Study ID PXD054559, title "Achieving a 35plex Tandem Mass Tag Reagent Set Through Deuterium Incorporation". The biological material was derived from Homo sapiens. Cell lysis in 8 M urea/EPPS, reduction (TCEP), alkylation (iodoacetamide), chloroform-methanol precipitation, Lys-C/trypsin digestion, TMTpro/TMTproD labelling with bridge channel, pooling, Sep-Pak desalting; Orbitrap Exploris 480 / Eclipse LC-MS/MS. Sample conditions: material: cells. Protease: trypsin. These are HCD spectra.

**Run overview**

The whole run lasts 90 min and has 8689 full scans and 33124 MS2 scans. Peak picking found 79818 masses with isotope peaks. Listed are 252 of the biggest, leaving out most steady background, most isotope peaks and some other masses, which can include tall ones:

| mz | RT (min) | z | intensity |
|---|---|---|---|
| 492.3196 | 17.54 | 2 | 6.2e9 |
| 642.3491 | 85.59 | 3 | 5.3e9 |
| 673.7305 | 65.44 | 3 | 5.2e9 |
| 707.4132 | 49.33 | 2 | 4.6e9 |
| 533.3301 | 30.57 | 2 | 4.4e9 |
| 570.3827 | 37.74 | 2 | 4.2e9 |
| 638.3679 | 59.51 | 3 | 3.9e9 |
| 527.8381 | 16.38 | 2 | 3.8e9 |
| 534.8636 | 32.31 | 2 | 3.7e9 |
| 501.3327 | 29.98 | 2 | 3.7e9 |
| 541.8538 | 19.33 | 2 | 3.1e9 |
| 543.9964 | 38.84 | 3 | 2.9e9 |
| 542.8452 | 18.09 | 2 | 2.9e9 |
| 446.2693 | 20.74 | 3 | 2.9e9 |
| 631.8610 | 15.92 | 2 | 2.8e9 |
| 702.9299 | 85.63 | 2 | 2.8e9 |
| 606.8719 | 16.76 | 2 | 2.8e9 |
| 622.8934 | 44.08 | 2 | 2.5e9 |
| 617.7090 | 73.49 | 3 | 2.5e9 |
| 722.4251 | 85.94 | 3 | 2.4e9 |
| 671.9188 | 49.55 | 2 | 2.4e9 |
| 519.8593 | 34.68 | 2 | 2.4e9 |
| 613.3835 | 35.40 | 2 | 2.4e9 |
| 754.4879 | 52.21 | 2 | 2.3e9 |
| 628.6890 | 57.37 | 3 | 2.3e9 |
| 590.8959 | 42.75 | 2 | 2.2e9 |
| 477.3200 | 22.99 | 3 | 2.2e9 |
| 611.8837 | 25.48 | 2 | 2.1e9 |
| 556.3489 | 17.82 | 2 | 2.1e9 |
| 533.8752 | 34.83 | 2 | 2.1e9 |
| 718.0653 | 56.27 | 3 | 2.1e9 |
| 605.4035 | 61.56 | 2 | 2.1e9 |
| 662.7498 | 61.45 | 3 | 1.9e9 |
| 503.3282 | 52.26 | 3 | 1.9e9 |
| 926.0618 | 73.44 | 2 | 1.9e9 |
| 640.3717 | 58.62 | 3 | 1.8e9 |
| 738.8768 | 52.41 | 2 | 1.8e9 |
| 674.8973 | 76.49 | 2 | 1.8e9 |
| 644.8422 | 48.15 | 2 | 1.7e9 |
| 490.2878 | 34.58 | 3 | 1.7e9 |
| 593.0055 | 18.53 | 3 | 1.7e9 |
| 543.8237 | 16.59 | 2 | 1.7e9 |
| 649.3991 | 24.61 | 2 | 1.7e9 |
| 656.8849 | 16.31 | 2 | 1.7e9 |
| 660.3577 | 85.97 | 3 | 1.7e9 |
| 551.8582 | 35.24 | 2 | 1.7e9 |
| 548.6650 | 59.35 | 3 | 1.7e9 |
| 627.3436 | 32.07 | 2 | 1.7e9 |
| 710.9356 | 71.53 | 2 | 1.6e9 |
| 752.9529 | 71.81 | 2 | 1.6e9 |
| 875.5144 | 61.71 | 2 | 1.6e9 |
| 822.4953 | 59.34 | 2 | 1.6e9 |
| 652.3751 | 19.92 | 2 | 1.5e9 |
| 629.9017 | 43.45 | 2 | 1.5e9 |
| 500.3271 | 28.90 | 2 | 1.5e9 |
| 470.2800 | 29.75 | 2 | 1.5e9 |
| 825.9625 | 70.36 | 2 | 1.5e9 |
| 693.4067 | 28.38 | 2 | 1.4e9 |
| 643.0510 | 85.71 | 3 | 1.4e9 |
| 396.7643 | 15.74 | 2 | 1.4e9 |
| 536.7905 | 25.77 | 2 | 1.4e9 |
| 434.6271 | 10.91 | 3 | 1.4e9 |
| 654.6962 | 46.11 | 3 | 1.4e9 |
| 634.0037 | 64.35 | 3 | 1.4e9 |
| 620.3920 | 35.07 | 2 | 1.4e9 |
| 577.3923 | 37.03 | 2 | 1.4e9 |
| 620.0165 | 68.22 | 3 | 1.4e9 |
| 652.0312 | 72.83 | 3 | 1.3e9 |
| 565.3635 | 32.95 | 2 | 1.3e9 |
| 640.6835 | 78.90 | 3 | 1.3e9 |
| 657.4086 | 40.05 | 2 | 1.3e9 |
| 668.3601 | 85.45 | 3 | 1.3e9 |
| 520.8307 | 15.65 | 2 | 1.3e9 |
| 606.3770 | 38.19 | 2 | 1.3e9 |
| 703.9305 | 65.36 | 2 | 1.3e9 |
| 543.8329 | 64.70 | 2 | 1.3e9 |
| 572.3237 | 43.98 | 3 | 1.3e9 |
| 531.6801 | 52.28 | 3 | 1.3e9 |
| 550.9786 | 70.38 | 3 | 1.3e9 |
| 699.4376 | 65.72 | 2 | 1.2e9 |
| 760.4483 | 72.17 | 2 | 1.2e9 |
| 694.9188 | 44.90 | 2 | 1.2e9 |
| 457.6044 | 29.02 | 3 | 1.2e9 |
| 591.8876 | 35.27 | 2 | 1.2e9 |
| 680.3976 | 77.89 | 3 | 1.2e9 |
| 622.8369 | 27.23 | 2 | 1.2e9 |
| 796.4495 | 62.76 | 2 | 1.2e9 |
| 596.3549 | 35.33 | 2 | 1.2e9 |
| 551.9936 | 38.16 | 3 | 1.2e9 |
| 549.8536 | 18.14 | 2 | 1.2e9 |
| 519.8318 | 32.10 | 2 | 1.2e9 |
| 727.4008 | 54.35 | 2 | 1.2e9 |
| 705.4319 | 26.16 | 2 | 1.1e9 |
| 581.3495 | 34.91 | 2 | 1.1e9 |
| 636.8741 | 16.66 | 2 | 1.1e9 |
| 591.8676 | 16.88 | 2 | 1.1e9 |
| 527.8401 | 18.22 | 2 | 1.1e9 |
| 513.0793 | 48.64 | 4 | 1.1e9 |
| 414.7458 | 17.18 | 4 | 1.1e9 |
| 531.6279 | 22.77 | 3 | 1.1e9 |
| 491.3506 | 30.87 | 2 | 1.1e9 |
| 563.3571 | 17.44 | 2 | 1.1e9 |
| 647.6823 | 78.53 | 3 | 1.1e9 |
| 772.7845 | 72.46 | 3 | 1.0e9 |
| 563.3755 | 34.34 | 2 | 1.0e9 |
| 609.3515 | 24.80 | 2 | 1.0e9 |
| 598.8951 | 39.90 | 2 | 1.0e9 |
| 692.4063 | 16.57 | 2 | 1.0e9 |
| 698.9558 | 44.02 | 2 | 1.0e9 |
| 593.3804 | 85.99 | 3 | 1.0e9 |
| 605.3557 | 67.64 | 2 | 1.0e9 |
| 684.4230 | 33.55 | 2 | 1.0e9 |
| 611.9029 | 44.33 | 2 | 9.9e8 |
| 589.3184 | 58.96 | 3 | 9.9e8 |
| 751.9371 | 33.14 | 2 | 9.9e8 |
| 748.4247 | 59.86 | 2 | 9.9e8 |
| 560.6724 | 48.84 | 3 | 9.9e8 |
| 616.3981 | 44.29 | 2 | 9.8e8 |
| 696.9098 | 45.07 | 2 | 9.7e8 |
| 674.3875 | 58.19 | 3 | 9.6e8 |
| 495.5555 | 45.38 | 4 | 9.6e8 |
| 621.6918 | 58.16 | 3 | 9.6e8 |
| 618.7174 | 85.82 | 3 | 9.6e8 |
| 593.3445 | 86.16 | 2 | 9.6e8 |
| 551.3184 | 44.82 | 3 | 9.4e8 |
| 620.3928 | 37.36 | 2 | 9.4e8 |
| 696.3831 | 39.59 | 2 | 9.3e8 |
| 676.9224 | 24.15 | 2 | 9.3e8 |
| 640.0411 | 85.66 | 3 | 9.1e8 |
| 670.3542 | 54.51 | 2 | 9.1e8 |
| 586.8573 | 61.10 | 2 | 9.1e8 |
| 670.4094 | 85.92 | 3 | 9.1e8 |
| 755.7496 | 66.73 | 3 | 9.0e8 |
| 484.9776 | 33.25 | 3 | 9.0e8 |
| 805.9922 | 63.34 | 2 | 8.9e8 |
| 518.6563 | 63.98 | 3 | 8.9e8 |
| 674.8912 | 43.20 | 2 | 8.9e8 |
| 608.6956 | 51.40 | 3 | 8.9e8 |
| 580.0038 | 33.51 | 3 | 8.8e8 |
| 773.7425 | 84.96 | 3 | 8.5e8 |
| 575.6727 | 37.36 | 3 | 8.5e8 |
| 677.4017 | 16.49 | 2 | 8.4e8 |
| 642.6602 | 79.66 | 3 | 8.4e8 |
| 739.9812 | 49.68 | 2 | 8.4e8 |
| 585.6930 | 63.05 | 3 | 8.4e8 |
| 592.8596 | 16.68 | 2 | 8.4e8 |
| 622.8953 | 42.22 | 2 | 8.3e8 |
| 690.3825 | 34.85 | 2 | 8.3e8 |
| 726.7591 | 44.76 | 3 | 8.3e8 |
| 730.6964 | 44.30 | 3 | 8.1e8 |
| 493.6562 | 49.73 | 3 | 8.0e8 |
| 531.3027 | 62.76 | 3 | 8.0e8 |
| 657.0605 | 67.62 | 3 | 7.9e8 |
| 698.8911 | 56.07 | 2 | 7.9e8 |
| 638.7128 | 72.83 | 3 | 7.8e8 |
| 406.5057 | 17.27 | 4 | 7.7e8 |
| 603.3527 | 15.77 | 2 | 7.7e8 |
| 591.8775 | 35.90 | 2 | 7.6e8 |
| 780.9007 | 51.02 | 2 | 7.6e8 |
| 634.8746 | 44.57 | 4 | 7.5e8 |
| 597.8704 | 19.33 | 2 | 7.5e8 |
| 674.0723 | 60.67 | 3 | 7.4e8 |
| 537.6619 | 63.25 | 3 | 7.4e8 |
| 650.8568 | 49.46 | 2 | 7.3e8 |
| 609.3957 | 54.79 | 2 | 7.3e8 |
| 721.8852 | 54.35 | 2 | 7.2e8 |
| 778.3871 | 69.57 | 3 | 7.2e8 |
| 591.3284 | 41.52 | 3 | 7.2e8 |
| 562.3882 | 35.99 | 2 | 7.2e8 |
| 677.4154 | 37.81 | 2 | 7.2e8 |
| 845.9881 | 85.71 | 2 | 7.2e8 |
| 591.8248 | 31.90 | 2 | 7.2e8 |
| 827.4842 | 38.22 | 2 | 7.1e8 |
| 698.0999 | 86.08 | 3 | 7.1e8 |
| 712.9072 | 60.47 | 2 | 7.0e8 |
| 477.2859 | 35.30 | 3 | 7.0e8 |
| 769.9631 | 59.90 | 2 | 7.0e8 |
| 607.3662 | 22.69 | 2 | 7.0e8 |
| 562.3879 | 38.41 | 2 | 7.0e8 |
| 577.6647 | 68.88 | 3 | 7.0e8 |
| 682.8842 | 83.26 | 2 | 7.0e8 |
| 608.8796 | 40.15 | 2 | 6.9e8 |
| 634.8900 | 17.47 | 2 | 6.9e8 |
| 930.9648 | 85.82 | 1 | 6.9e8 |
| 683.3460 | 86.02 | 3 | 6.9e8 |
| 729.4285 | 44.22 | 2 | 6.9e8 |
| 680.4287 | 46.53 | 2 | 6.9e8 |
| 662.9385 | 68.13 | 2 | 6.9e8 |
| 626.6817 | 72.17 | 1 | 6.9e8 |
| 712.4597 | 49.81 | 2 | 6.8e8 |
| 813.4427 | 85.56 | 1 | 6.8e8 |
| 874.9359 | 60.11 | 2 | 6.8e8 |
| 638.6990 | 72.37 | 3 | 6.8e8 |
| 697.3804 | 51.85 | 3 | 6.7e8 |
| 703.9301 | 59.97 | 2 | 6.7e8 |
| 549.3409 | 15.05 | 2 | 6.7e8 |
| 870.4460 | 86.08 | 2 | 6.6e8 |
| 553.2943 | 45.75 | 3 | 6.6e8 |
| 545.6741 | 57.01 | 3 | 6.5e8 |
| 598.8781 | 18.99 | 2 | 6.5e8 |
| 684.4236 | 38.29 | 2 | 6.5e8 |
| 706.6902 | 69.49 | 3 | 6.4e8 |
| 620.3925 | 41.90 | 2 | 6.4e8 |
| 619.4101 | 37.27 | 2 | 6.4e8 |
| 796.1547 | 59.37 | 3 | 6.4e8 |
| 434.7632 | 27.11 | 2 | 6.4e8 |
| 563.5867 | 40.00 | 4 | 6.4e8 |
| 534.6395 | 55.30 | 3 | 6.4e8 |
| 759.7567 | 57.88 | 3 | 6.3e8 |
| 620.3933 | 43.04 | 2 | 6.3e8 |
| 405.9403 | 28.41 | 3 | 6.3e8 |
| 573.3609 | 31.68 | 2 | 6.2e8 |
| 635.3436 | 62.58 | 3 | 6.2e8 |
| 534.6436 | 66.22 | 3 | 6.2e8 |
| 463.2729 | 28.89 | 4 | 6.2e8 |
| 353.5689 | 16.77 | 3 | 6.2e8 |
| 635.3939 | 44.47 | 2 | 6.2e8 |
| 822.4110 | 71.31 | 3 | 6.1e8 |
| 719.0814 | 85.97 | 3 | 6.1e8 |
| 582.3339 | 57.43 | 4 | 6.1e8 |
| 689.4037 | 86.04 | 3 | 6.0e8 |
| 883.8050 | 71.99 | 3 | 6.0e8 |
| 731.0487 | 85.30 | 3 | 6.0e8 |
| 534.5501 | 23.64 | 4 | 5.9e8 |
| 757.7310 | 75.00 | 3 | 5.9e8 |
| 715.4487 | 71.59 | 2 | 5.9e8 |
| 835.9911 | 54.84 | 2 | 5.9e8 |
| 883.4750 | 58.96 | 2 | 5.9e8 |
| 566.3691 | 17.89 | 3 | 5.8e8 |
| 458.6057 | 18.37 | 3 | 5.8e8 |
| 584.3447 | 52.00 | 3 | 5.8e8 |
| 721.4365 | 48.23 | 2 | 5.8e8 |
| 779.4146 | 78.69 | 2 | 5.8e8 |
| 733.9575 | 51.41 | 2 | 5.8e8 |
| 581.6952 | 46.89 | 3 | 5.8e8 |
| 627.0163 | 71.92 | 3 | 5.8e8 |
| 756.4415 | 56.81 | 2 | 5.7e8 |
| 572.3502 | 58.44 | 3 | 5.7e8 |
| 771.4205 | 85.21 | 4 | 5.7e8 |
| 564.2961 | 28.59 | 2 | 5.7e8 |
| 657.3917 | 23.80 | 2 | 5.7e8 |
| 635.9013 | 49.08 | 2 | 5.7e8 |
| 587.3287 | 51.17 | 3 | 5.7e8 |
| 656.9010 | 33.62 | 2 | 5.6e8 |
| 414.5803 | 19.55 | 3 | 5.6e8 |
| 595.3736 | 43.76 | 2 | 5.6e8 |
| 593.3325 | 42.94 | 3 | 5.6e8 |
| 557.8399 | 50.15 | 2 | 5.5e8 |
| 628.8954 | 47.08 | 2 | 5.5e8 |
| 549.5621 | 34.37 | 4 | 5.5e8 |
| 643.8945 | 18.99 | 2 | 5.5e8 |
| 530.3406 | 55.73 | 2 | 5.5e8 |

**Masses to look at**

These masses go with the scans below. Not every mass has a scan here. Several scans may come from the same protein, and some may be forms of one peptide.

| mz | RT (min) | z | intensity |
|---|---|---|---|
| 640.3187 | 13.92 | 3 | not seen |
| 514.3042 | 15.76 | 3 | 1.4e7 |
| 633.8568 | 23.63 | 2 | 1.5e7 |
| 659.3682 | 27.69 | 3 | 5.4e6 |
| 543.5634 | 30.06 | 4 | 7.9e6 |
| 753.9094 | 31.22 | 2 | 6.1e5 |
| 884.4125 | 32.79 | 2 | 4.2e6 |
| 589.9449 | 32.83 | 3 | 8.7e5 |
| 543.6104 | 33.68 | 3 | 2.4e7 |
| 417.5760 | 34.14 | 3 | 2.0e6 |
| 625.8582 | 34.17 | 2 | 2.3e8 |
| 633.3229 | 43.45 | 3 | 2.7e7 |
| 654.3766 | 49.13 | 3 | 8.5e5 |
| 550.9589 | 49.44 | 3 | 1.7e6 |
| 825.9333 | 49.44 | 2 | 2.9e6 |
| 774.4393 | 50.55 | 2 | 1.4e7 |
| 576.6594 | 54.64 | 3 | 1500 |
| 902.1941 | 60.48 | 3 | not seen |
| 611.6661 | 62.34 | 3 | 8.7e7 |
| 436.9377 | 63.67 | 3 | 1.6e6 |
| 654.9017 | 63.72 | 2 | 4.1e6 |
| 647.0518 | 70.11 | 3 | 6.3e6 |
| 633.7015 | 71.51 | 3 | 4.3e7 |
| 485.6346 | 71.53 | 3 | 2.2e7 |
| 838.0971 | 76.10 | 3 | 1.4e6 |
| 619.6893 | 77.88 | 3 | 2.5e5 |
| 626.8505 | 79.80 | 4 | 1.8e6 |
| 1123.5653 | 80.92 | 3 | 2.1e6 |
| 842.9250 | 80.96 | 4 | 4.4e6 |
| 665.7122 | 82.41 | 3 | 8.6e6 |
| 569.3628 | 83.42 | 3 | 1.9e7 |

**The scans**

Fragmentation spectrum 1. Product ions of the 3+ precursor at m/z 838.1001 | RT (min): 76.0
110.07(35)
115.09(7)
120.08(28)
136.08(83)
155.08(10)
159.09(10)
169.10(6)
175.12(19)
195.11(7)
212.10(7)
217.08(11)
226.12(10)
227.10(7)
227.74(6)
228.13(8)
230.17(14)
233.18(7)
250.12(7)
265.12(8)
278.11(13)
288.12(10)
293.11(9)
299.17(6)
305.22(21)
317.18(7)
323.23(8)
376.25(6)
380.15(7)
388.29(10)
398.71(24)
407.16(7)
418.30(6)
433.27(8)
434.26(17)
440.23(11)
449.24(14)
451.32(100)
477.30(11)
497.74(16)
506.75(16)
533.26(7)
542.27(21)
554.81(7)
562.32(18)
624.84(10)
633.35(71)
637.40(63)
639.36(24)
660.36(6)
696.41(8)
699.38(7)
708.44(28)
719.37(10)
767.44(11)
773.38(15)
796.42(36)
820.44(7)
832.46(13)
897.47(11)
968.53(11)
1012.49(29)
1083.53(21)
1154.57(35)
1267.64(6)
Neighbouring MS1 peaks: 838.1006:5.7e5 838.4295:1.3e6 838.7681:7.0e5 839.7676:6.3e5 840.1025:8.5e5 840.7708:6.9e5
Annotated peaks: 451.32 -> y1 +K[+304.2071]; 637.40 -> y2 +W; 708.44 -> y3 +A; 968.53 -> y5 +EM; 434.26 -> b1 +[+304.2071]-E; 562.32 -> b2 +Q; 633.35 -> b3 +A; 796.42 -> b4 +Y; 897.47 -> b5 +T; 1012.49 -> b6 +D; 1083.53 -> b7 +A; 1154.57 -> b8 +A; 1267.64 -> b9 +L; 217.08 -> internal-TD; 228.13 -> internal-LN; 250.12 -> internal-NY-28; 265.12 -> internal-YT; 278.11 -> internal-NY; 288.12 -> internal-TDA; 293.11 -> internal-YE; 299.17 -> internal-ALN; 380.15 -> internal-YTD; 407.16 -> internal-NYE; 136.08 -> Imm-Y; 159.09 -> Imm-W; 305.22 -> intact tag
Interpretation: [+304.2071]-EQAYTDAALNYEMAWK[+304.2071] [0.90]
Protein: Tetratricopeptide repeat protein 21B (TTC21B, Q7Z4L5)

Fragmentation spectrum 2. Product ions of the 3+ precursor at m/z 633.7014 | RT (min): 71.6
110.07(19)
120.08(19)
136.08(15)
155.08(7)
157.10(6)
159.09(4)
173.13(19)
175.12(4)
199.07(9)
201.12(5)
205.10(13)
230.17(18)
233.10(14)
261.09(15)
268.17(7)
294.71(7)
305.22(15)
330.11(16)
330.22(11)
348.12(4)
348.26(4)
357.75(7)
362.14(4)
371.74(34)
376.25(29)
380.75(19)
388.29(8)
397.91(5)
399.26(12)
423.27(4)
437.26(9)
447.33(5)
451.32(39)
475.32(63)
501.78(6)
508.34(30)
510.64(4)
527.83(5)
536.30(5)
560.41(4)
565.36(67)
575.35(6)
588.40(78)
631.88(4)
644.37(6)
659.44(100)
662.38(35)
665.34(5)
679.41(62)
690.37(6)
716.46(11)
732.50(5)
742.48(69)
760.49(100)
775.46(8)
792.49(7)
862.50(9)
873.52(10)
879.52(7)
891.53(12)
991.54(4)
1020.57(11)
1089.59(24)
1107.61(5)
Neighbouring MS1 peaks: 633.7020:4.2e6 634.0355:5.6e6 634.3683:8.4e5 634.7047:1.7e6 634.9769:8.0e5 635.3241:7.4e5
Annotated peaks: 451.32 -> y1 +K[+304.2071]; 508.34 -> y2 +G; 565.36 -> y3 +G; 679.41 -> y4 +N; 792.49 -> y5 +L; 879.52 -> y6 +S; 376.25 -> b1 +[+304.2071]-A; 475.32 -> b2 +V; 588.40 -> b3 +L; 659.44 -> b4 +A; 760.49 -> b5 +T; 891.53 -> b6 +M; 1020.57 -> b7 +E; 1107.61 -> b8 +S; 662.38 -> y4-17; 775.46 -> y5-17; 862.50 -> y6-17; 991.54 -> y7-17; 742.48 -> b5-18; 873.52 -> b6-18; 1089.59 -> b8-18; 348.26 -> a1; 447.33 -> a2; 560.41 -> a3; 732.50 -> a5; 173.13 -> internal-SL-28; 201.12 -> internal-SL; 205.10 -> internal-TM-28; 233.10 -> internal-TM; 261.09 -> internal-ME; 330.11 -> internal-MES-18; 348.12 -> internal-MES; 362.14 -> internal-TME; 305.22 -> intact tag
Interpretation: [+304.2071]-AVLATMESLNGGK[+304.2071] [0.99]
Protein: Retinal dehydrogenase 2 (ALDH1A2, O94788)

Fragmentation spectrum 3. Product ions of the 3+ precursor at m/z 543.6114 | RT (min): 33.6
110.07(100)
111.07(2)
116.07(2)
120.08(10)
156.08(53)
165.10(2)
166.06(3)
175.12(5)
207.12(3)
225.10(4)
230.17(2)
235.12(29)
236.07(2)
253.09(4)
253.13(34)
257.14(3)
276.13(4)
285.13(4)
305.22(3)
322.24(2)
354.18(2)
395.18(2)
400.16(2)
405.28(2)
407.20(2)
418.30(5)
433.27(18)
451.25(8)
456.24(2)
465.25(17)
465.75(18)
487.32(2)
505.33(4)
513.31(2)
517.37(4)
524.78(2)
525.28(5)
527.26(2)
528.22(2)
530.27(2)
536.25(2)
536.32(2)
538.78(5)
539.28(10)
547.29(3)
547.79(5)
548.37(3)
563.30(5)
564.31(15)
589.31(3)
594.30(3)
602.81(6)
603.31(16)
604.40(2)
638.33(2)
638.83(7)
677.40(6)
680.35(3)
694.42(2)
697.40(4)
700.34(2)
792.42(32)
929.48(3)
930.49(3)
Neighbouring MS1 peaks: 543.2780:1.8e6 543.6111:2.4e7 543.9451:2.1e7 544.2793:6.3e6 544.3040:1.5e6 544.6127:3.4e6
Annotated peaks: 156.08 -> y1 +H; 253.13 -> y2 +P; 354.18 -> y3 +T; 700.34 -> y6 +FQA; 433.27 -> b1 +[+304.2071]-Q; 564.31 -> b2 +M; 677.40 -> b3 +L; 792.42 -> b4 +D; 929.48 -> b5 +H; 465.25 -> b5^2; 538.78 -> b6^2 +F; 602.81 -> b7^2 +Q; 638.33 -> b8^2 +A; 235.12 -> y2-18; 407.20 -> y4-18; 536.25 -> y5-17; 547.29 -> b2-17; 456.24 -> b5-18^2; 530.27 -> b6-17^2; 405.28 -> a1; 536.32 -> a2; 225.10 -> internal-DH-28; 253.09 -> internal-DH; 257.14 -> internal-HF-28; 276.13 -> internal-FQ; 285.13 -> internal-HF; 400.16 -> internal-DHF; 528.22 -> internal-DHFQ; 110.07 -> Imm-H; 120.08 -> Imm-F; 305.22 -> intact tag; 465.75 -> b5^2+i; 930.49 -> b5+i
Interpretation: [+304.2071]-QMLDHFQATPH [0.99]
Protein: Dipeptidyl peptidase 9 (DPP9, Q86TI2)

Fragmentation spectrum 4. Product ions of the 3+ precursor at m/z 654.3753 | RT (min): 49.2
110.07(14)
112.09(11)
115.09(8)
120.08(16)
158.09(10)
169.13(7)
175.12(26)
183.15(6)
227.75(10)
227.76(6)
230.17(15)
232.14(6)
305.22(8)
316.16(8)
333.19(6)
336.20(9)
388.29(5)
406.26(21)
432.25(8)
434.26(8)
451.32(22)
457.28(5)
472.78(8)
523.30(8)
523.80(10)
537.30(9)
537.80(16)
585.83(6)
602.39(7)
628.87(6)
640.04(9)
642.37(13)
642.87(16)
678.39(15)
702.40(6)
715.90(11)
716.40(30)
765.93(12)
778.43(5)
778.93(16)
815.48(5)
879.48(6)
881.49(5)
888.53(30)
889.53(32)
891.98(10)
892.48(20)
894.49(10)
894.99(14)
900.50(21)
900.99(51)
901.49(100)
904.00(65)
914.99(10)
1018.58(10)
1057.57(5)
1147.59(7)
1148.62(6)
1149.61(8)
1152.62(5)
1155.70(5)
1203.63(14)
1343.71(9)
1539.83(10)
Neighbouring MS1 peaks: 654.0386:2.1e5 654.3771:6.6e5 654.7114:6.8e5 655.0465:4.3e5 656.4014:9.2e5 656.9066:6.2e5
Annotated peaks: 175.12 -> y1 +R; 232.14 -> y2 +G; 333.19 -> y3 +T; 432.25 -> y4 +V; 678.39 -> y6 +FV; 888.53 -> y8 +PI; 1203.63 -> y11 +GEE; 778.43 -> y14^2 +PVR; 406.26 -> b1 +[+304.2071]-T; 602.39 -> b3 +PV; 472.78 -> b6^2 +RGE; 537.30 -> b7^2 +E; 585.83 -> b8^2 +P; 642.37 -> b9^2 +I; 715.90 -> b10^2 +F; 158.09 -> y1-17; 316.16 -> y3-17; 1152.62 -> b8-18; 457.28 -> internal-PIFV; 112.09 -> Imm-R-17; 120.08 -> Imm-F; 305.22 -> intact tag; 642.87 -> b9^2+i; 889.53 -> y8+i
Interpretation: [+304.2071]-TPVRGEEPIFVVTGR [0.99]
Protein: RNA-binding E3 ubiquitin-protein ligase MEX3C (MEX3C, Q5U5Q3)

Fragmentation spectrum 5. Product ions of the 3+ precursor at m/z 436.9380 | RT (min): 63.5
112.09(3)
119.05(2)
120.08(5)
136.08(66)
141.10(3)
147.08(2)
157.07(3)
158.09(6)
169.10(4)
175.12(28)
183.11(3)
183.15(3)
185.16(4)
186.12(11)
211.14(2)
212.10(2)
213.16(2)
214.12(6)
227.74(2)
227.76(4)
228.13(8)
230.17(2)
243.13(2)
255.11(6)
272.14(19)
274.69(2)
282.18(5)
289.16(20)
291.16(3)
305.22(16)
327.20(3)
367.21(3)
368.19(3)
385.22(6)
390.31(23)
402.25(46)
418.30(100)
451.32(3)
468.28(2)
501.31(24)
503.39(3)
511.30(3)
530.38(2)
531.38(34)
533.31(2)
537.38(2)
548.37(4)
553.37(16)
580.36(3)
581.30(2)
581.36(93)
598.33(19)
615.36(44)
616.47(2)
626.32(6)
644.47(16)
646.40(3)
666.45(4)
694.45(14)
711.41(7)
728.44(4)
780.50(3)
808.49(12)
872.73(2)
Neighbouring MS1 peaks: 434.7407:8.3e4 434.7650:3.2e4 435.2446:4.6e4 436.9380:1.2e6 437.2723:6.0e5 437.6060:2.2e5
Annotated peaks: 175.12 -> y1 +R; 289.16 -> y2 +N; 402.25 -> y3 +L; 501.31 -> y4 +V; 615.36 -> y5 +N; 728.44 -> y6 +L; 418.30 -> b1 +[+304.2071]-L; 581.36 -> b2 +Y; 694.45 -> b3 +L; 808.49 -> b4 +N; 158.09 -> y1-17; 272.14 -> y2-17; 385.22 -> y3-17; 598.33 -> y5-17; 711.41 -> y6-17; 390.31 -> a1; 553.37 -> a2; 666.45 -> a3; 780.50 -> a4; 185.16 -> internal-VL-28; 186.12 -> internal-NV-28; 213.16 -> internal-VL; 214.12 -> internal-NV; 228.13 -> internal-LN; 327.20 -> internal-LNV; 112.09 -> Imm-R-17; 136.08 -> Imm-Y; 305.22 -> intact tag
Interpretation: [+304.2071]-LYLNVLNR [0.99]
Protein: Mitochondrial-processing peptidase subunit alpha (PMPCA, Q10713)

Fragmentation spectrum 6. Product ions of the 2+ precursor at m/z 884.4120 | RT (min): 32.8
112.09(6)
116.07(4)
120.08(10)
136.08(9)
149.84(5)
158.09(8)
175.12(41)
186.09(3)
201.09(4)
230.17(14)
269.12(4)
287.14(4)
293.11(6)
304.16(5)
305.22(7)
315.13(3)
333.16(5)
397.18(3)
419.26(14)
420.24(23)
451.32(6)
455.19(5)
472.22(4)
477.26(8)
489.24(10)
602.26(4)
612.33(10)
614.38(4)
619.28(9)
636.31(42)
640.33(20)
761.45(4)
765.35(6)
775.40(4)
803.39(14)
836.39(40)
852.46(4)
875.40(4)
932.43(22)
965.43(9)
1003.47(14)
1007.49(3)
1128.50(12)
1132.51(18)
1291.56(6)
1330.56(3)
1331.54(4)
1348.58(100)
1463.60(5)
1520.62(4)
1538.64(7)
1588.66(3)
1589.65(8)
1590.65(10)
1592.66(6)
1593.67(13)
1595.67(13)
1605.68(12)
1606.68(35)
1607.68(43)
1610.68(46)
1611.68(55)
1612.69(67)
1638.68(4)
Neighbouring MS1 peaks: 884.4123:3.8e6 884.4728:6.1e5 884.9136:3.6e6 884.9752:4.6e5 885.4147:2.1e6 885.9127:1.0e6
Annotated peaks: 175.12 -> y1 +R; 304.16 -> y2 +E; 489.24 -> y4 +GQ; 636.31 -> y5 +F; 765.35 -> y6 +E; 836.39 -> y7 +A; 965.43 -> y8 +E; 1128.50 -> y9 +Y; 1291.56 -> y10 +Y; 1348.58 -> y11 +G; 420.24 -> b1 +[+304.2071]-D; 477.26 -> b2 +G; 640.33 -> b3 +Y; 803.39 -> b4 +Y; 932.43 -> b5 +E; 1003.47 -> b6 +A; 1132.51 -> b7 +E; 158.09 -> y1-17; 287.14 -> y2-17; 472.22 -> y4-17; 619.28 -> y5-17; 1330.56 -> y11-18; 1331.54 -> y11-17; 612.33 -> a3; 775.40 -> a4; 875.40 -> prec-18^2; 186.09 -> internal-GQ; 201.09 -> internal-EA; 293.11 -> internal-YE; 315.13 -> internal-GQE; 333.16 -> internal-FGQ; 112.09 -> Imm-R-17; 120.08 -> Imm-F; 136.08 -> Imm-Y; 305.22 -> intact tag
Interpretation: [+304.2071]-DGYYEAEFGQER [0.99]
Protein: Proto-oncogene c-Rel (REL, Q04864)

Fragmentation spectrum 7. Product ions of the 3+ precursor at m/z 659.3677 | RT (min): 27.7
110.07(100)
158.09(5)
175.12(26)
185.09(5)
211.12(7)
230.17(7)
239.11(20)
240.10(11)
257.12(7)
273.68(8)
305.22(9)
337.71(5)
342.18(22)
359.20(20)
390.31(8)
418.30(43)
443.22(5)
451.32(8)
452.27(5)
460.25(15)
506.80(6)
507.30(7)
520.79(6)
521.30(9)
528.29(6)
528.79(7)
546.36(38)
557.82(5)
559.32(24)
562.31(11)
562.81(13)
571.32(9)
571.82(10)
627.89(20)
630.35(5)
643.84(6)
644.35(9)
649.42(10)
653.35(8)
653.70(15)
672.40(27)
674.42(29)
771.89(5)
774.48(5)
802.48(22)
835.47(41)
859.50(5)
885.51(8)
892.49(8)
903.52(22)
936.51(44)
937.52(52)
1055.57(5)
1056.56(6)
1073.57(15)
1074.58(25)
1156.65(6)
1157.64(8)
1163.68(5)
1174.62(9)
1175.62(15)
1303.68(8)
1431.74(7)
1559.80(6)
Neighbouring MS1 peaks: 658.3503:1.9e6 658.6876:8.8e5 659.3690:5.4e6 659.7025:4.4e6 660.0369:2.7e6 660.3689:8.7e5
Annotated peaks: 175.12 -> y1 +R; 359.20 -> y3 +PS; 460.25 -> y4 +T; 559.32 -> y5 +V; 672.40 -> y6 +I; 835.47 -> y7 +Y; 936.51 -> y8 +T; 1073.57 -> y9 +H; 1174.62 -> y10 +T; 418.30 -> b1 +[+304.2071]-I; 546.36 -> b2 +Q; 674.42 -> b3 +Q; 802.48 -> b4 +Q; 903.52 -> b5 +T; 520.79 -> b6^2 +H; 571.32 -> b7^2 +T; 158.09 -> y1-17; 342.18 -> y3-17; 443.22 -> y4-17; 1055.57 -> y9-18; 528.29 -> y9-18^2; 885.51 -> b5-18; 562.31 -> b7-18^2; 643.84 -> b8-18^2; 892.49 -> b13-18^2; 390.31 -> a1; 774.48 -> a4; 653.70 -> prec-17^3; 185.09 -> internal-PS; 211.12 -> internal-TH-28; 239.11 -> internal-TH; 257.12 -> internal-QQ; 110.07 -> Imm-H; 305.22 -> intact tag; 528.79 -> y9-18^2+i; 562.81 -> b7-18^2+i; 571.82 -> b7^2+i; 644.35 -> b8-18^2+i; 937.52 -> y8+i; 1056.56 -> y9-18+i
Interpretation: [+304.2071]-IQQQTHTYIVTPSR [0.99]
Protein: RNA-binding E3 ubiquitin-protein ligase MEX3C (MEX3C, Q5U5Q3) (or a close relative)

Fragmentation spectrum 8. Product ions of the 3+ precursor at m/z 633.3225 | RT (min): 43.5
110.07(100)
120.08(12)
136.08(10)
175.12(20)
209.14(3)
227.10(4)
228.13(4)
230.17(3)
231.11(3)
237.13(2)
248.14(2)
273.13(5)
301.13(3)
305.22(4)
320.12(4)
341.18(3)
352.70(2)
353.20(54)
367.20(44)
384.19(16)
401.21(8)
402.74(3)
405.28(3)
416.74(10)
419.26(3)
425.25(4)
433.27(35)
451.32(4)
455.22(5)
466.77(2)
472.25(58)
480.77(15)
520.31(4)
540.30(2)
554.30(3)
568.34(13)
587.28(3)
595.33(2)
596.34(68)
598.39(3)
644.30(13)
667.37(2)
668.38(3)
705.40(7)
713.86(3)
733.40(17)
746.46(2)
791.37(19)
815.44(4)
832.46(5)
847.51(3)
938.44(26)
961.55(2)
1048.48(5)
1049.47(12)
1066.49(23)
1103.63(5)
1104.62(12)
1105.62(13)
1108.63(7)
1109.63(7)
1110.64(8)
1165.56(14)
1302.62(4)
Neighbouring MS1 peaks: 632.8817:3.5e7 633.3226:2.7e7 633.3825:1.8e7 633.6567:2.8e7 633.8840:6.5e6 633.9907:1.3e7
Annotated peaks: 175.12 -> y1 +R; 401.21 -> y3 +PE; 472.25 -> y4 +A; 587.28 -> y5 +D; 644.30 -> y6 +G; 791.37 -> y7 +F; 938.44 -> y8 +F; 1066.49 -> y9 +Q; 1165.56 -> y10 +V; 1302.62 -> y11 +H; 433.27 -> b1 +[+304.2071]-Q; 596.34 -> b2 +Y; 733.40 -> b3 +H; 367.20 -> b3^2; 832.46 -> b4 +V; 416.74 -> b4^2; 480.77 -> b5^2 +Q; 554.30 -> b6^2 +F; 713.86 -> b9^2 +FGD; 384.19 -> y3-17; 455.22 -> y4-17; 1048.48 -> y9-18; 1049.47 -> y9-17; 815.44 -> b4-17; 405.28 -> a1; 568.34 -> a2; 705.40 -> a3; 209.14 -> internal-HV-28; 227.10 -> internal-PE; 228.13 -> internal-VQ; 237.13 -> internal-HV; 273.13 -> internal-YH-28; 301.13 -> internal-YH; 320.12 -> internal-FGD; 110.07 -> Imm-H; 120.08 -> Imm-F; 136.08 -> Imm-Y; 305.22 -> intact tag
Interpretation: [+304.2071]-QYHVQFFGDAPER [0.99]
Protein: Histone-lysine N-methyltransferase NSD2 (NSD2, O96028)

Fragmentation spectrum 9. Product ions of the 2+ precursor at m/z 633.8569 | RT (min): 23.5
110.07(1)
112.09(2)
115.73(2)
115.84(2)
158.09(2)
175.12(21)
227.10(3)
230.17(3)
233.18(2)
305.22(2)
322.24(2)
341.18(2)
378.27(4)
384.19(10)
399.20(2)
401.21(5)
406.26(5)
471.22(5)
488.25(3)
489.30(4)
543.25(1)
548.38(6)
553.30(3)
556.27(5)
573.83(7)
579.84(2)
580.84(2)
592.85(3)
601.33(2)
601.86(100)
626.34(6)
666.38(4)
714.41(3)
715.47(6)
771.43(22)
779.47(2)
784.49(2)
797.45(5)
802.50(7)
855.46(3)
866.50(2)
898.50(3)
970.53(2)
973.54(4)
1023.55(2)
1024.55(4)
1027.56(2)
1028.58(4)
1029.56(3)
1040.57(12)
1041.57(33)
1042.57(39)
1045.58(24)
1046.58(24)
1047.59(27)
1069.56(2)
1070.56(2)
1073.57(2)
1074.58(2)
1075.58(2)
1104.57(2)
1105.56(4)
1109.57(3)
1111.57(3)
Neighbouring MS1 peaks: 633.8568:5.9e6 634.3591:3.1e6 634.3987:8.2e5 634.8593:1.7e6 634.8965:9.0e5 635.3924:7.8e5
Annotated peaks: 175.12 -> y1 +R; 401.21 -> y3 +PE; 488.25 -> y4 +S; 601.33 -> y5 +I; 714.41 -> y6 +I; 406.26 -> b1 +[+304.2071]-T; 553.30 -> b2 +M[+15.9949]; 666.38 -> b3 +I; 779.47 -> b4 +I; 866.50 -> b5 +S; 158.09 -> y1-17; 384.19 -> y3-17; 471.22 -> y4-17; 797.45 -> y7-64; 489.30 -> b2-64; 715.47 -> b4-64; 802.50 -> b5-64; 1074.58 -> b7-18; 378.27 -> a1; 601.86 -> prec-64^2; 112.09 -> Imm-R-17; 305.22 -> intact tag; 1075.58 -> b7-18+i
Interpretation: [+304.2071]-TM[+15.9949]IISPER [0.99]
Protein: Splicing factor 3B subunit 1 (SF3B1, O75533)

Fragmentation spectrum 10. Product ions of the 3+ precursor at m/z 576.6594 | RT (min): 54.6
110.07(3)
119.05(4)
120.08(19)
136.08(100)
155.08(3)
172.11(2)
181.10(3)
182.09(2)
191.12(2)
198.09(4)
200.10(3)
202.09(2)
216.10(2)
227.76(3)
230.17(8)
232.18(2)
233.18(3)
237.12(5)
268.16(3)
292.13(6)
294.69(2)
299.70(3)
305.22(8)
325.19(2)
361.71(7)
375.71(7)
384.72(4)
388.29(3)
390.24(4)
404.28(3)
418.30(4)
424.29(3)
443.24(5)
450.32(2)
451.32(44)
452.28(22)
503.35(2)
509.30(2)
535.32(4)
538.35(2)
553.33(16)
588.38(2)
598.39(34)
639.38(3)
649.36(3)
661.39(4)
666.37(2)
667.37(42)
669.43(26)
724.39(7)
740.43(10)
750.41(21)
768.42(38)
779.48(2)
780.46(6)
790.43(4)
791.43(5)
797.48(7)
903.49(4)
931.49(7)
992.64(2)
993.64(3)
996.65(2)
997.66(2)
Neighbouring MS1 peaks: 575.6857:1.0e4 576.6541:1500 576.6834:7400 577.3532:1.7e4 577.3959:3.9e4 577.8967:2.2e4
Annotated peaks: 451.32 -> y1 +K[+304.2071]; 598.39 -> y2 +F; 299.70 -> y2^2; 669.43 -> y3 +A; 797.48 -> y4 +Q; 452.28 -> b1 +[+304.2071]-F; 553.33 -> b2 +T; 667.37 -> b3 +N; 768.42 -> b4 +T; 931.49 -> b5 +Y; 779.48 -> y4-18; 780.46 -> y4-17; 535.32 -> b2-18; 649.36 -> b3-18; 750.41 -> b4-18; 424.29 -> a1; 639.38 -> a3; 740.43 -> a4; 903.49 -> a5; 172.11 -> internal-QA-28; 198.09 -> internal-TN-18; 200.10 -> internal-QA; 216.10 -> internal-TN; 292.13 -> internal-YQ; 120.08 -> Imm-F; 136.08 -> Imm-Y; 305.22 -> intact tag
Interpretation: [+304.2071]-FTNTYQAFK[+304.2071] [0.99]
Protein: Mitochondrial nicotinamide adenine dinucleotide transporter SLC25A51 (SLC25A51, Q9H1U9) (or a close relative)

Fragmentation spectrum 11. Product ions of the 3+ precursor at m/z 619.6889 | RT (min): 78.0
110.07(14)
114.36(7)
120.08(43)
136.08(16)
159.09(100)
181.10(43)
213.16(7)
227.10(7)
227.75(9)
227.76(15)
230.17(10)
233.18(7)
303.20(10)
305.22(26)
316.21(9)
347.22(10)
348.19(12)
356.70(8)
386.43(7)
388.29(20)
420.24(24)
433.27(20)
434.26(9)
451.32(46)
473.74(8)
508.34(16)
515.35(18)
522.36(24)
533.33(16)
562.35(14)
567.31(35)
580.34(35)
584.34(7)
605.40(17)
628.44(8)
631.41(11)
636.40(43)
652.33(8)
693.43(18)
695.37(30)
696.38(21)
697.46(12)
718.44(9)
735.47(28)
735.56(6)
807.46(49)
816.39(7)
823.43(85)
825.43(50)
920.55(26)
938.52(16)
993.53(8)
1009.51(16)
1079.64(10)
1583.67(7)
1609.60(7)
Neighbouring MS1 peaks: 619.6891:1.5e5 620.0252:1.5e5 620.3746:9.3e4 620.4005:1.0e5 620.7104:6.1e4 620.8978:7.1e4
Annotated peaks: 451.32 -> y1 +K[+304.2071]; 522.36 -> y2 +A; 636.40 -> y3 +N; 735.47 -> y4 +V; 420.24 -> b1 +[+304.2071]-D; 567.31 -> b2 +F; 695.37 -> b3 +Q; 823.43 -> b4 +Q; 1009.51 -> b5 +W; 718.44 -> y4-17; 213.16 -> internal-LV; 120.08 -> Imm-F; 159.09 -> Imm-W; 305.22 -> intact tag
Interpretation: [+304.2071]-DFQQWLVNAK[+304.2071] [0.99]
Protein: Nesprin-1 (SYNE1, Q8NF91)

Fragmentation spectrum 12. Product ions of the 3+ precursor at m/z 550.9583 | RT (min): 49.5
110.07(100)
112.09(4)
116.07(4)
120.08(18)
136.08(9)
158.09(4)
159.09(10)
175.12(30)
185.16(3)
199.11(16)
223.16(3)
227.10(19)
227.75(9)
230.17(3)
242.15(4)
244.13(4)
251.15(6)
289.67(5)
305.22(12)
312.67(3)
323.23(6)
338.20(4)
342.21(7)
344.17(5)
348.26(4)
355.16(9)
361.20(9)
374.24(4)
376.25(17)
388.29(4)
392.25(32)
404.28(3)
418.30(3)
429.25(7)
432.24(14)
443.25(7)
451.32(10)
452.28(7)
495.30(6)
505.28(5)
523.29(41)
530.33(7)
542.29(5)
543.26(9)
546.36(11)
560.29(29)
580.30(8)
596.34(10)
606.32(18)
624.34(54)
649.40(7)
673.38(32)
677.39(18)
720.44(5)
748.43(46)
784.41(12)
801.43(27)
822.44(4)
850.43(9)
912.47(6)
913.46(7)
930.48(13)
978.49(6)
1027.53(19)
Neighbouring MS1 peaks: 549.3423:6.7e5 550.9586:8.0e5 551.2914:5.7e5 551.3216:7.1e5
Annotated peaks: 175.12 -> y1 +R; 361.20 -> y2 +W; 432.24 -> y3 +A; 560.29 -> y4 +Q; 673.38 -> y5 +L; 801.43 -> y6 +Q; 930.48 -> y7 +E; 1027.53 -> y8 +P; 392.25 -> b1 +[+304.2071]-S; 523.29 -> b2 +M; 624.34 -> b3 +T; 850.43 -> b5 +PE; 978.49 -> b6 +Q; 158.09 -> y1-17; 344.17 -> y2-17; 542.29 -> y4-18; 543.26 -> y4-17; 784.41 -> y6-17; 912.47 -> y7-18; 913.46 -> y7-17; 505.28 -> b2-18; 606.32 -> b3-18; 495.30 -> a2; 596.34 -> a3; 822.44 -> a5; 199.11 -> internal-TP; 227.10 -> internal-PE; 242.15 -> internal-QL; 355.16 -> internal-PEQ; 112.09 -> Imm-R-17; 159.09 -> Imm-W; 305.22 -> intact tag
Interpretation: [+304.2071]-SMTPEQLQAWR [0.99]
Protein: Splicing factor 3B subunit 1 (SF3B1, O75533)

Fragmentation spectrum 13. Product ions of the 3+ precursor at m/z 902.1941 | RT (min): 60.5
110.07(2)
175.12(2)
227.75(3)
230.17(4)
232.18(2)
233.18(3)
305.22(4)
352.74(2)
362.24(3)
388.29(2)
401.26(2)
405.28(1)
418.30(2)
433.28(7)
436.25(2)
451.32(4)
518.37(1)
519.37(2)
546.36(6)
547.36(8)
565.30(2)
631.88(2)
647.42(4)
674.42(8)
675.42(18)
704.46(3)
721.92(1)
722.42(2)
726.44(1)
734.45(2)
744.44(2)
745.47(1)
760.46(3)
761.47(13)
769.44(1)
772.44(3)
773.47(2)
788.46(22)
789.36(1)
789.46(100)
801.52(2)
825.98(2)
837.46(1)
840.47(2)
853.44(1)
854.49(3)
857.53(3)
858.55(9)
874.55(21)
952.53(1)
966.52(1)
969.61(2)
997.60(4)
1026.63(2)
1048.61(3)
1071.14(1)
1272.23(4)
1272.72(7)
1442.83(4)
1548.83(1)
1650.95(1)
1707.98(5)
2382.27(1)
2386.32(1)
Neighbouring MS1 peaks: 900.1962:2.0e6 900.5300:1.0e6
Annotated peaks: no assignments
Interpretation: unidentified

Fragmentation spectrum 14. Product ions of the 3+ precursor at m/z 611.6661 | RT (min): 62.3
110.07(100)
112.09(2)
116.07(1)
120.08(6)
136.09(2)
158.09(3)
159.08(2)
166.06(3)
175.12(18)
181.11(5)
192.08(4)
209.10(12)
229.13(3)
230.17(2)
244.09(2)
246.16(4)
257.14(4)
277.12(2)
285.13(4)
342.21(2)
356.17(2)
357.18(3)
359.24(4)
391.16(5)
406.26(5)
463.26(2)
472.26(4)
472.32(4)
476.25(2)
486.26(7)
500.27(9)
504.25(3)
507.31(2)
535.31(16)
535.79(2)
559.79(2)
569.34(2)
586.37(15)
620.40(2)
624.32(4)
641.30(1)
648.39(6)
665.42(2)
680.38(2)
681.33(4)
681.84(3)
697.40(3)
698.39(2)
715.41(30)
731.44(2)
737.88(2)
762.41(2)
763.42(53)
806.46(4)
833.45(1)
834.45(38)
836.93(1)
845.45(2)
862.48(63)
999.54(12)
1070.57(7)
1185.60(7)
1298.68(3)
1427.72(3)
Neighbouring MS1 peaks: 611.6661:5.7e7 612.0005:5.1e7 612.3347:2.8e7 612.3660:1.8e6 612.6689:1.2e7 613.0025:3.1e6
Annotated peaks: 175.12 -> y1 +R; 246.16 -> y2 +A; 359.24 -> y3 +L; 472.32 -> y4 +L; 586.37 -> y5 +N; 715.41 -> y6 +E; 862.48 -> y7 +F; 999.54 -> y8 +H; 500.27 -> y8^2; 1070.57 -> y9 +A; 535.79 -> y9^2; 1185.60 -> y10 +D; 1298.68 -> y11 +L; 1427.72 -> y12 +E; 406.26 -> b1 +[+304.2071]-T; 535.31 -> b2 +E; 648.39 -> b3 +L; 763.42 -> b4 +D; 834.45 -> b5 +A; 486.26 -> b6^2 +H; 559.79 -> b7^2 +F; 624.32 -> b8^2 +E; 737.88 -> b10^2 +NL; 158.09 -> y1-17; 229.13 -> y2-17; 342.21 -> y3-17; 569.34 -> y5-17; 697.40 -> y6-18; 698.39 -> y6-17; 845.45 -> y7-17; 507.31 -> a2; 620.40 -> a3; 806.46 -> a5; 181.11 -> internal-AH-28; 209.10 -> internal-AH; 244.09 -> internal-EN; 257.14 -> internal-HF-28; 277.12 -> internal-FE; 285.13 -> internal-HF; 356.17 -> internal-AHF; 357.18 -> internal-ENL; 391.16 -> internal-FEN; 504.25 -> internal-FENL; 110.07 -> Imm-H; 112.09 -> Imm-R-17; 120.08 -> Imm-F
Interpretation: [+304.2071]-TELDAHFENLLAR [0.99]
Protein: Endophilin-B2 (SH3GLB2, Q9NR46)

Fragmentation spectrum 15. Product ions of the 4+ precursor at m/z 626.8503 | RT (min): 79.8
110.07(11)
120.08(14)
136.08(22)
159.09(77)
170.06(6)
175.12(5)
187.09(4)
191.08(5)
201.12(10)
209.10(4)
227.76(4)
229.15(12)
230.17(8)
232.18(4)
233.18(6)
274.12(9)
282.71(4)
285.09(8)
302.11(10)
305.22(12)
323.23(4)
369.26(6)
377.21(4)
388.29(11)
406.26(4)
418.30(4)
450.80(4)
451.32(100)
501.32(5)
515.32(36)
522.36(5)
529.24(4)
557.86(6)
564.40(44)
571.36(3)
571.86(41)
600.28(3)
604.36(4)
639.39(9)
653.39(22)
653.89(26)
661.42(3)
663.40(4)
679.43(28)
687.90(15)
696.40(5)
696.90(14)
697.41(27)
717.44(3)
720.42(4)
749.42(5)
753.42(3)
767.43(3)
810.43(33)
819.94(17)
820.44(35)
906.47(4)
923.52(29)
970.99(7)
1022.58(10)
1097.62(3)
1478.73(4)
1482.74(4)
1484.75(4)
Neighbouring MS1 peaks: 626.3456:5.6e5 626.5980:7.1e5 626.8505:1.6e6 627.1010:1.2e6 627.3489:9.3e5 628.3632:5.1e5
Annotated peaks: 451.32 -> y1 +K[+304.2071]; 564.40 -> y2 +L; 282.71 -> y2^2; 679.43 -> y3 +D; 369.26 -> b1^2 +[+304.2071]-K[+304.2071]; 450.80 -> b2^2 +Y; 515.32 -> b3^2 +E; 571.86 -> b4^2 +L; 653.39 -> b5^2 +Y; 696.90 -> b6^2 +S; 819.94 -> b8^2 +MD; 661.42 -> y3-18; 687.90 -> b6-18^2; 753.42 -> b7-18^2; 274.12 -> internal-DW-28; 302.11 -> internal-DW; 136.08 -> Imm-Y; 159.09 -> Imm-W; 305.22 -> intact tag; 653.89 -> b5^2+i; 697.41 -> b6^2+i; 820.44 -> b8^2+i
Interpretation: [+304.2071]-K[+304.2071]YELYSMDWDLK[+304.2071] selected as M+1 [0.99]
Protein: Vacuolar protein sorting-associated protein 16 homolog (VPS16, Q9H269)

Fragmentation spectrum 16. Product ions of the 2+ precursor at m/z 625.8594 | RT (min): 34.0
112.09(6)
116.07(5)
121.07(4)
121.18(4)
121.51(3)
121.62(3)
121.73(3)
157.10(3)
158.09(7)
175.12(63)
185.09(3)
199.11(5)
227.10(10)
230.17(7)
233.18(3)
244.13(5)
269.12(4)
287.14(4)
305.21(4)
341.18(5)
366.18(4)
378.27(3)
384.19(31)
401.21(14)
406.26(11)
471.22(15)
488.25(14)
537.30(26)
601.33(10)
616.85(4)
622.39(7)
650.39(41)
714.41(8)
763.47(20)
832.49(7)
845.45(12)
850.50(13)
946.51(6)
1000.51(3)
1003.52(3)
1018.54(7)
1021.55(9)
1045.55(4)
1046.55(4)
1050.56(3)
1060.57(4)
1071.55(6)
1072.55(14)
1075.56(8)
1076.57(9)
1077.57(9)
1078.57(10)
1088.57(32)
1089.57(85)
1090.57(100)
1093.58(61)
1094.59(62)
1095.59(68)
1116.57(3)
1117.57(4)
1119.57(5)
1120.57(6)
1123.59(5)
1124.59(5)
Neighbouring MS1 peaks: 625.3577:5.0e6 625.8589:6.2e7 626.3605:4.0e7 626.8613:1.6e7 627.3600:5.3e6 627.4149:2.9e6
Compared with scan 9, this peptide measures about 15.99 Da lighter. Recurring here: that scan's b1, y1, y3, y4, y5 and y6. Shifted by that mass: that scan's b2 to 537.30, b3 to 650.39, b4 to 763.47, b5 to 850.50.
Annotated peaks: 175.12 -> y1 +R; 401.21 -> y3 +PE; 488.25 -> y4 +S; 601.33 -> y5 +I; 714.41 -> y6 +I; 845.45 -> y7 +M; 406.26 -> b1 +[+304.2071]-T; 537.30 -> b2 +M; 650.39 -> b3 +I; 763.47 -> b4 +I; 850.50 -> b5 +S; 158.09 -> y1-17; 287.14 -> y2-17; 384.19 -> y3-17; 471.22 -> y4-17; 832.49 -> b5-18; 378.27 -> a1; 622.39 -> a3; 616.85 -> prec-18^2; 112.09 -> Imm-R-17; 305.21 -> intact tag
Interpretation: [+304.2071]-TMIISPER [0.99]
Protein: Splicing factor 3B subunit 1 (SF3B1, O75533)

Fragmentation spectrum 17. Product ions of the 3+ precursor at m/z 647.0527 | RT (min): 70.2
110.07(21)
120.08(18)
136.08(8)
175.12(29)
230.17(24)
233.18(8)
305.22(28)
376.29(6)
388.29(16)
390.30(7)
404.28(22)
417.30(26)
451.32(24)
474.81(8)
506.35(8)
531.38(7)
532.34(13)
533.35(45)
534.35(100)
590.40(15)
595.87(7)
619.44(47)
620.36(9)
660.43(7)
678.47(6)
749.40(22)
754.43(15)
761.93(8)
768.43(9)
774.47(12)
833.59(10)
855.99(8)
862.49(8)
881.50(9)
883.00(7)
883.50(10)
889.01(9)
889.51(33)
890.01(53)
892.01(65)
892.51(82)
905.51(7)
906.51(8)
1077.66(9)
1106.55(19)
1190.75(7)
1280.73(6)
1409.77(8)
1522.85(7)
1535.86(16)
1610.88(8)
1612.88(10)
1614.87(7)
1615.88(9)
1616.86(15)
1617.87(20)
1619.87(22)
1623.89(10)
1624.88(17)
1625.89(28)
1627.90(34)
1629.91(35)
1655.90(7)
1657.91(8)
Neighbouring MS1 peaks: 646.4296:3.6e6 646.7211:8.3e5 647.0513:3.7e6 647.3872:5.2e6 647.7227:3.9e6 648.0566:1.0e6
Annotated peaks: 175.12 -> y1 +R; 833.59 -> y4 +LIK[+304.2071]; 417.30 -> y4^2; 474.81 -> y5^2 +D; 1077.66 -> y6 +E; 1190.75 -> y7 +L; 595.87 -> y7^2; 749.40 -> b3 +[+304.2071]-WFQ[-17.0265]; 1106.55 -> b6 +LED; 590.40 -> y2-17; 620.36 -> b2-18; 120.08 -> Imm-F; 305.22 -> intact tag
Interpretation: [+304.2071]-WFQ[-17.0265]LEDLIK[+304.2071]R [0.45]; alternatively none of these [0.55]
Protein: Nesprin-1 (SYNE1, Q8NF91), if the peptide is right

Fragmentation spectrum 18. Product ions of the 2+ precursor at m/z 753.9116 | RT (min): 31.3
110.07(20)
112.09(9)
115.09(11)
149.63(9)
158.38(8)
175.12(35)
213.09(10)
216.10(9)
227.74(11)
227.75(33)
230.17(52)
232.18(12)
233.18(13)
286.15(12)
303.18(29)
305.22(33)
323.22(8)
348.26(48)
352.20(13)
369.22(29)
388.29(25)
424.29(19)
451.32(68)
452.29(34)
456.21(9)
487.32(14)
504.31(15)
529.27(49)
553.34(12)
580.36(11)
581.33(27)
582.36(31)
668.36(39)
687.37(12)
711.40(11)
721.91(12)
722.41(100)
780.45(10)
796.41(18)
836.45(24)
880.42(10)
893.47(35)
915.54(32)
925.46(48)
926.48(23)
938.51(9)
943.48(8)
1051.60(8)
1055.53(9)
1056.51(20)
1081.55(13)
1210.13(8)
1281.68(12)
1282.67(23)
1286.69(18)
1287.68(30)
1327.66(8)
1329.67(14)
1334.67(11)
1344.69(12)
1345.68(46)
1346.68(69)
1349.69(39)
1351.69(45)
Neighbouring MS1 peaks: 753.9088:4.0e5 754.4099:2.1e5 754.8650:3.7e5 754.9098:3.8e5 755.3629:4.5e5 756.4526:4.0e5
Annotated peaks: 451.32 -> y1 +K[+304.2071]; 582.36 -> y2 +M; 711.40 -> y3 +E; 926.48 -> y5 +SQ; 1055.53 -> y6 +E; 452.29 -> b1 +[+304.2071]-F; 581.33 -> b2 +E; 668.36 -> b3 +S; 796.41 -> b4 +Q; 925.46 -> b5 +E; 1056.51 -> b6 +M; 424.29 -> a1; 553.34 -> a2; 305.22 -> intact tag
Interpretation: [+304.2071]-FESQEMK[+304.2071] [0.99]
Protein: Histone-lysine N-methyltransferase NSD2 (NSD2, O96028)

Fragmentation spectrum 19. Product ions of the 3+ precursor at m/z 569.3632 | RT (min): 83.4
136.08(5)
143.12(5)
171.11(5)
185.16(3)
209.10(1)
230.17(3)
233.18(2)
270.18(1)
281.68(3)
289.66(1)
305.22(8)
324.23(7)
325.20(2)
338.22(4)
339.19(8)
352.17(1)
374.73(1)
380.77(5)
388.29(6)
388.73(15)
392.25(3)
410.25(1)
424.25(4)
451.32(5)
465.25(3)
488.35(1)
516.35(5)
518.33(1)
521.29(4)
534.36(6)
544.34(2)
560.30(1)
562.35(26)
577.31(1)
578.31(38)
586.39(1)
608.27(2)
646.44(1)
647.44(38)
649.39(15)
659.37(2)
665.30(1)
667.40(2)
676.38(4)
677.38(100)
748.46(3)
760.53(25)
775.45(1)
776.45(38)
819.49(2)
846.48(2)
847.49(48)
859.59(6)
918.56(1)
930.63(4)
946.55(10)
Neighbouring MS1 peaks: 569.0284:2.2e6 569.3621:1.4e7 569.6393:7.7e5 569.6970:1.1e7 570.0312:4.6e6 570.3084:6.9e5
Annotated peaks: 451.32 -> y1 +K[+304.2071]; 760.53 -> y4 +PVI; 380.77 -> y4^2; 859.59 -> y5 +V; 521.29 -> b2 +[+304.2071]-DT; 578.31 -> b3 +G; 847.49 -> b5 +LR; 424.25 -> b5^2; 946.55 -> b6 +V; 646.44 -> y3-17; 560.30 -> b3-18; 392.25 -> a1; 305.22 -> intact tag
Interpretation: [+304.2071]-DTGLRVPVIK[+304.2071] [0.90]
Protein: Lens epithelial cell protein LEP503 (LENEP, Q9Y5L5)

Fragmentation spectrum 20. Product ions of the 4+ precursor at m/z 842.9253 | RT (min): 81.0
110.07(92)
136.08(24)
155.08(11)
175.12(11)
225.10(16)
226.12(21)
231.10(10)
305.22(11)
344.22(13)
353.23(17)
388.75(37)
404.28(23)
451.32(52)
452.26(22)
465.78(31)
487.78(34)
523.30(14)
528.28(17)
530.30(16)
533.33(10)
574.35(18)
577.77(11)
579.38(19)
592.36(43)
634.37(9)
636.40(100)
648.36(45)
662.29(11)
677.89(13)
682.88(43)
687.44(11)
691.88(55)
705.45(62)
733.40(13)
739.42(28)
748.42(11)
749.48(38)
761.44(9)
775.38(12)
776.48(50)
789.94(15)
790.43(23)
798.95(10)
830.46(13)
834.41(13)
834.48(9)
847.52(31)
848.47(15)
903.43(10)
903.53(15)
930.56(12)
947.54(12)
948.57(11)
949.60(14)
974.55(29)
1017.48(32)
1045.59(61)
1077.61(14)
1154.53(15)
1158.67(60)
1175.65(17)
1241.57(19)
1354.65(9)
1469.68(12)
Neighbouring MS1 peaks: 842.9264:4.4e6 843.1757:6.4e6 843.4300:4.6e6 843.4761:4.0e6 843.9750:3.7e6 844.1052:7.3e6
Annotated peaks: 451.32 -> y1 +K[+304.2071]; 579.38 -> y2 +Q; 636.40 -> y3 +G; 749.48 -> y4 +L; 949.60 -> y6 +SL; 404.28 -> b1 +[+304.2071]-V; 592.36 -> b3 +TS; 705.45 -> b4 +I; 776.48 -> b5 +A; 847.52 -> b6 +A; 948.57 -> b7 +T; 1077.61 -> b8 +E; 574.35 -> b3-18; 687.44 -> b4-18; 930.56 -> b7-18; 136.08 -> Imm-Y; 305.22 -> intact tag
Interpretation: [+304.2071]-VTSIAATELEDDDDDYSSSTSLLGQK[+304.2071] [0.90]
Protein: Splicing factor 3B subunit 1 (SF3B1, O75533)

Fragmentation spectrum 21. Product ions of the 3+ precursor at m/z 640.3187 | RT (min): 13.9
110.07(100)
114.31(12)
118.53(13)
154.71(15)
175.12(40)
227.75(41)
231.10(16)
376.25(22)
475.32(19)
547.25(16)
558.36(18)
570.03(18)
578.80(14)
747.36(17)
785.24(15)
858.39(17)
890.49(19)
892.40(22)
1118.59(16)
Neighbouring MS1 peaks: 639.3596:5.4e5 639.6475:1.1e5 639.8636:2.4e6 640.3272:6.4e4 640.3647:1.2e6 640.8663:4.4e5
Annotated peaks: no assignments
Interpretation: unknown

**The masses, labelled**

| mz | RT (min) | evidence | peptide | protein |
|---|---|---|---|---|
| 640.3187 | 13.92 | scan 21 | unassigned | - |
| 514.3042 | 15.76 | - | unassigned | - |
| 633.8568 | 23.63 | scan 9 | [+304.2071]-TM[+15.9949]IISPER | SF3B1 |
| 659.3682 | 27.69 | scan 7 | [+304.2071]-IQQQTHTYIVTPSR | MEX3C (or a close relative) |
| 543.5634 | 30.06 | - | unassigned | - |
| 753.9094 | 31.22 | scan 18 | [+304.2071]-FESQEMK[+304.2071] | NSD2 |
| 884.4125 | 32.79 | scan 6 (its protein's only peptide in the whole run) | [+304.2071]-DGYYEAEFGQER | REL (rests on one peptide) |
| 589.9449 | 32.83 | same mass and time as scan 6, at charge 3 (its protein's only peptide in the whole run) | [+304.2071]-DGYYEAEFGQER | REL (rests on one peptide) |
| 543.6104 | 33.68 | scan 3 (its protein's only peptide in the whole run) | [+304.2071]-QMLDHFQATPH | DPP9 (rests on one peptide) |
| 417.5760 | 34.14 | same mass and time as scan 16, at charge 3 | [+304.2071]-TMIISPER | SF3B1 |
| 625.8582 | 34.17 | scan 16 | [+304.2071]-TMIISPER | SF3B1 |
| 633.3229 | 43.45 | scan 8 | [+304.2071]-QYHVQFFGDAPER | NSD2 |
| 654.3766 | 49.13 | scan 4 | [+304.2071]-TPVRGEEPIFVVTGR | MEX3C |
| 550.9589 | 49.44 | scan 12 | [+304.2071]-SMTPEQLQAWR | SF3B1 |
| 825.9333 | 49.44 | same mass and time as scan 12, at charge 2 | [+304.2071]-SMTPEQLQAWR | SF3B1 |
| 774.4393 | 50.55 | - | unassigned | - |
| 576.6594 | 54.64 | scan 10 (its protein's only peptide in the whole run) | [+304.2071]-FTNTYQAFK[+304.2071] | SLC25A51 (or a close relative) (rests on one peptide) |
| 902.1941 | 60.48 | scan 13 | unassigned | - |
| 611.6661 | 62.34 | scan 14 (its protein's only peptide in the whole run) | [+304.2071]-TELDAHFENLLAR | SH3GLB2 (rests on one peptide) |
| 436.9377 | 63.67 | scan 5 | [+304.2071]-LYLNVLNR | PMPCA |
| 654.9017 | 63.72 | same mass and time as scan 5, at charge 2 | [+304.2071]-LYLNVLNR | PMPCA |
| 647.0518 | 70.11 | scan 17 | [+304.2071]-WFQ[-17.0265]LEDLIK[+304.2071]R (only a guess) | SYNE1, if the peptide is right |
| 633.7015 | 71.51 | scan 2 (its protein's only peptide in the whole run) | [+304.2071]-AVLATMESLNGGK[+304.2071] | ALDH1A2 (rests on one peptide) |
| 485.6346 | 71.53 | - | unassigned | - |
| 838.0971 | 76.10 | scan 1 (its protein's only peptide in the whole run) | [+304.2071]-EQAYTDAALNYEMAWK[+304.2071] | TTC21B (rests on one peptide) |
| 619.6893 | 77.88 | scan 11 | [+304.2071]-DFQQWLVNAK[+304.2071] | SYNE1 |
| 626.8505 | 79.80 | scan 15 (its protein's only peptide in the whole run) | [+304.2071]-K[+304.2071]YELYSMDWDLK[+304.2071] selected as M+1 | VPS16 (rests on one peptide) |
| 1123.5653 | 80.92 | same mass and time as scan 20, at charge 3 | [+304.2071]-VTSIAATELEDDDDDYSSSTSLLGQK[+304.2071] | SF3B1 |
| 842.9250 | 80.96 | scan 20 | [+304.2071]-VTSIAATELEDDDDDYSSSTSLLGQK[+304.2071] | SF3B1 |
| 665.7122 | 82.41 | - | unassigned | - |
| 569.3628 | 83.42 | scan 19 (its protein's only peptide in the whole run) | [+304.2071]-DTGLRVPVIK[+304.2071] | LENEP (rests on one peptide) |

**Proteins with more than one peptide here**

- Scans 4 and 7: 2 peptides of RNA-binding E3 ubiquitin-protein ligase MEX3C (MEX3C, Q5U5Q3). These scans cover residues 268-282 and 352-365 of its 659 residues. 1 of the peptides could also come from a close relative.
- Scans 8 and 18: 2 peptides of Histone-lysine N-methyltransferase NSD2 (NSD2, O96028). These scans cover residues 100-106 and 261-273 of its 1365 residues.
- Scans 9, 12, 16 and 20: 3 peptides of Splicing factor 3B subunit 1 (SF3B1, O75533). These scans cover residues 55-80, 125-132 and 377-387 of its 1304 residues.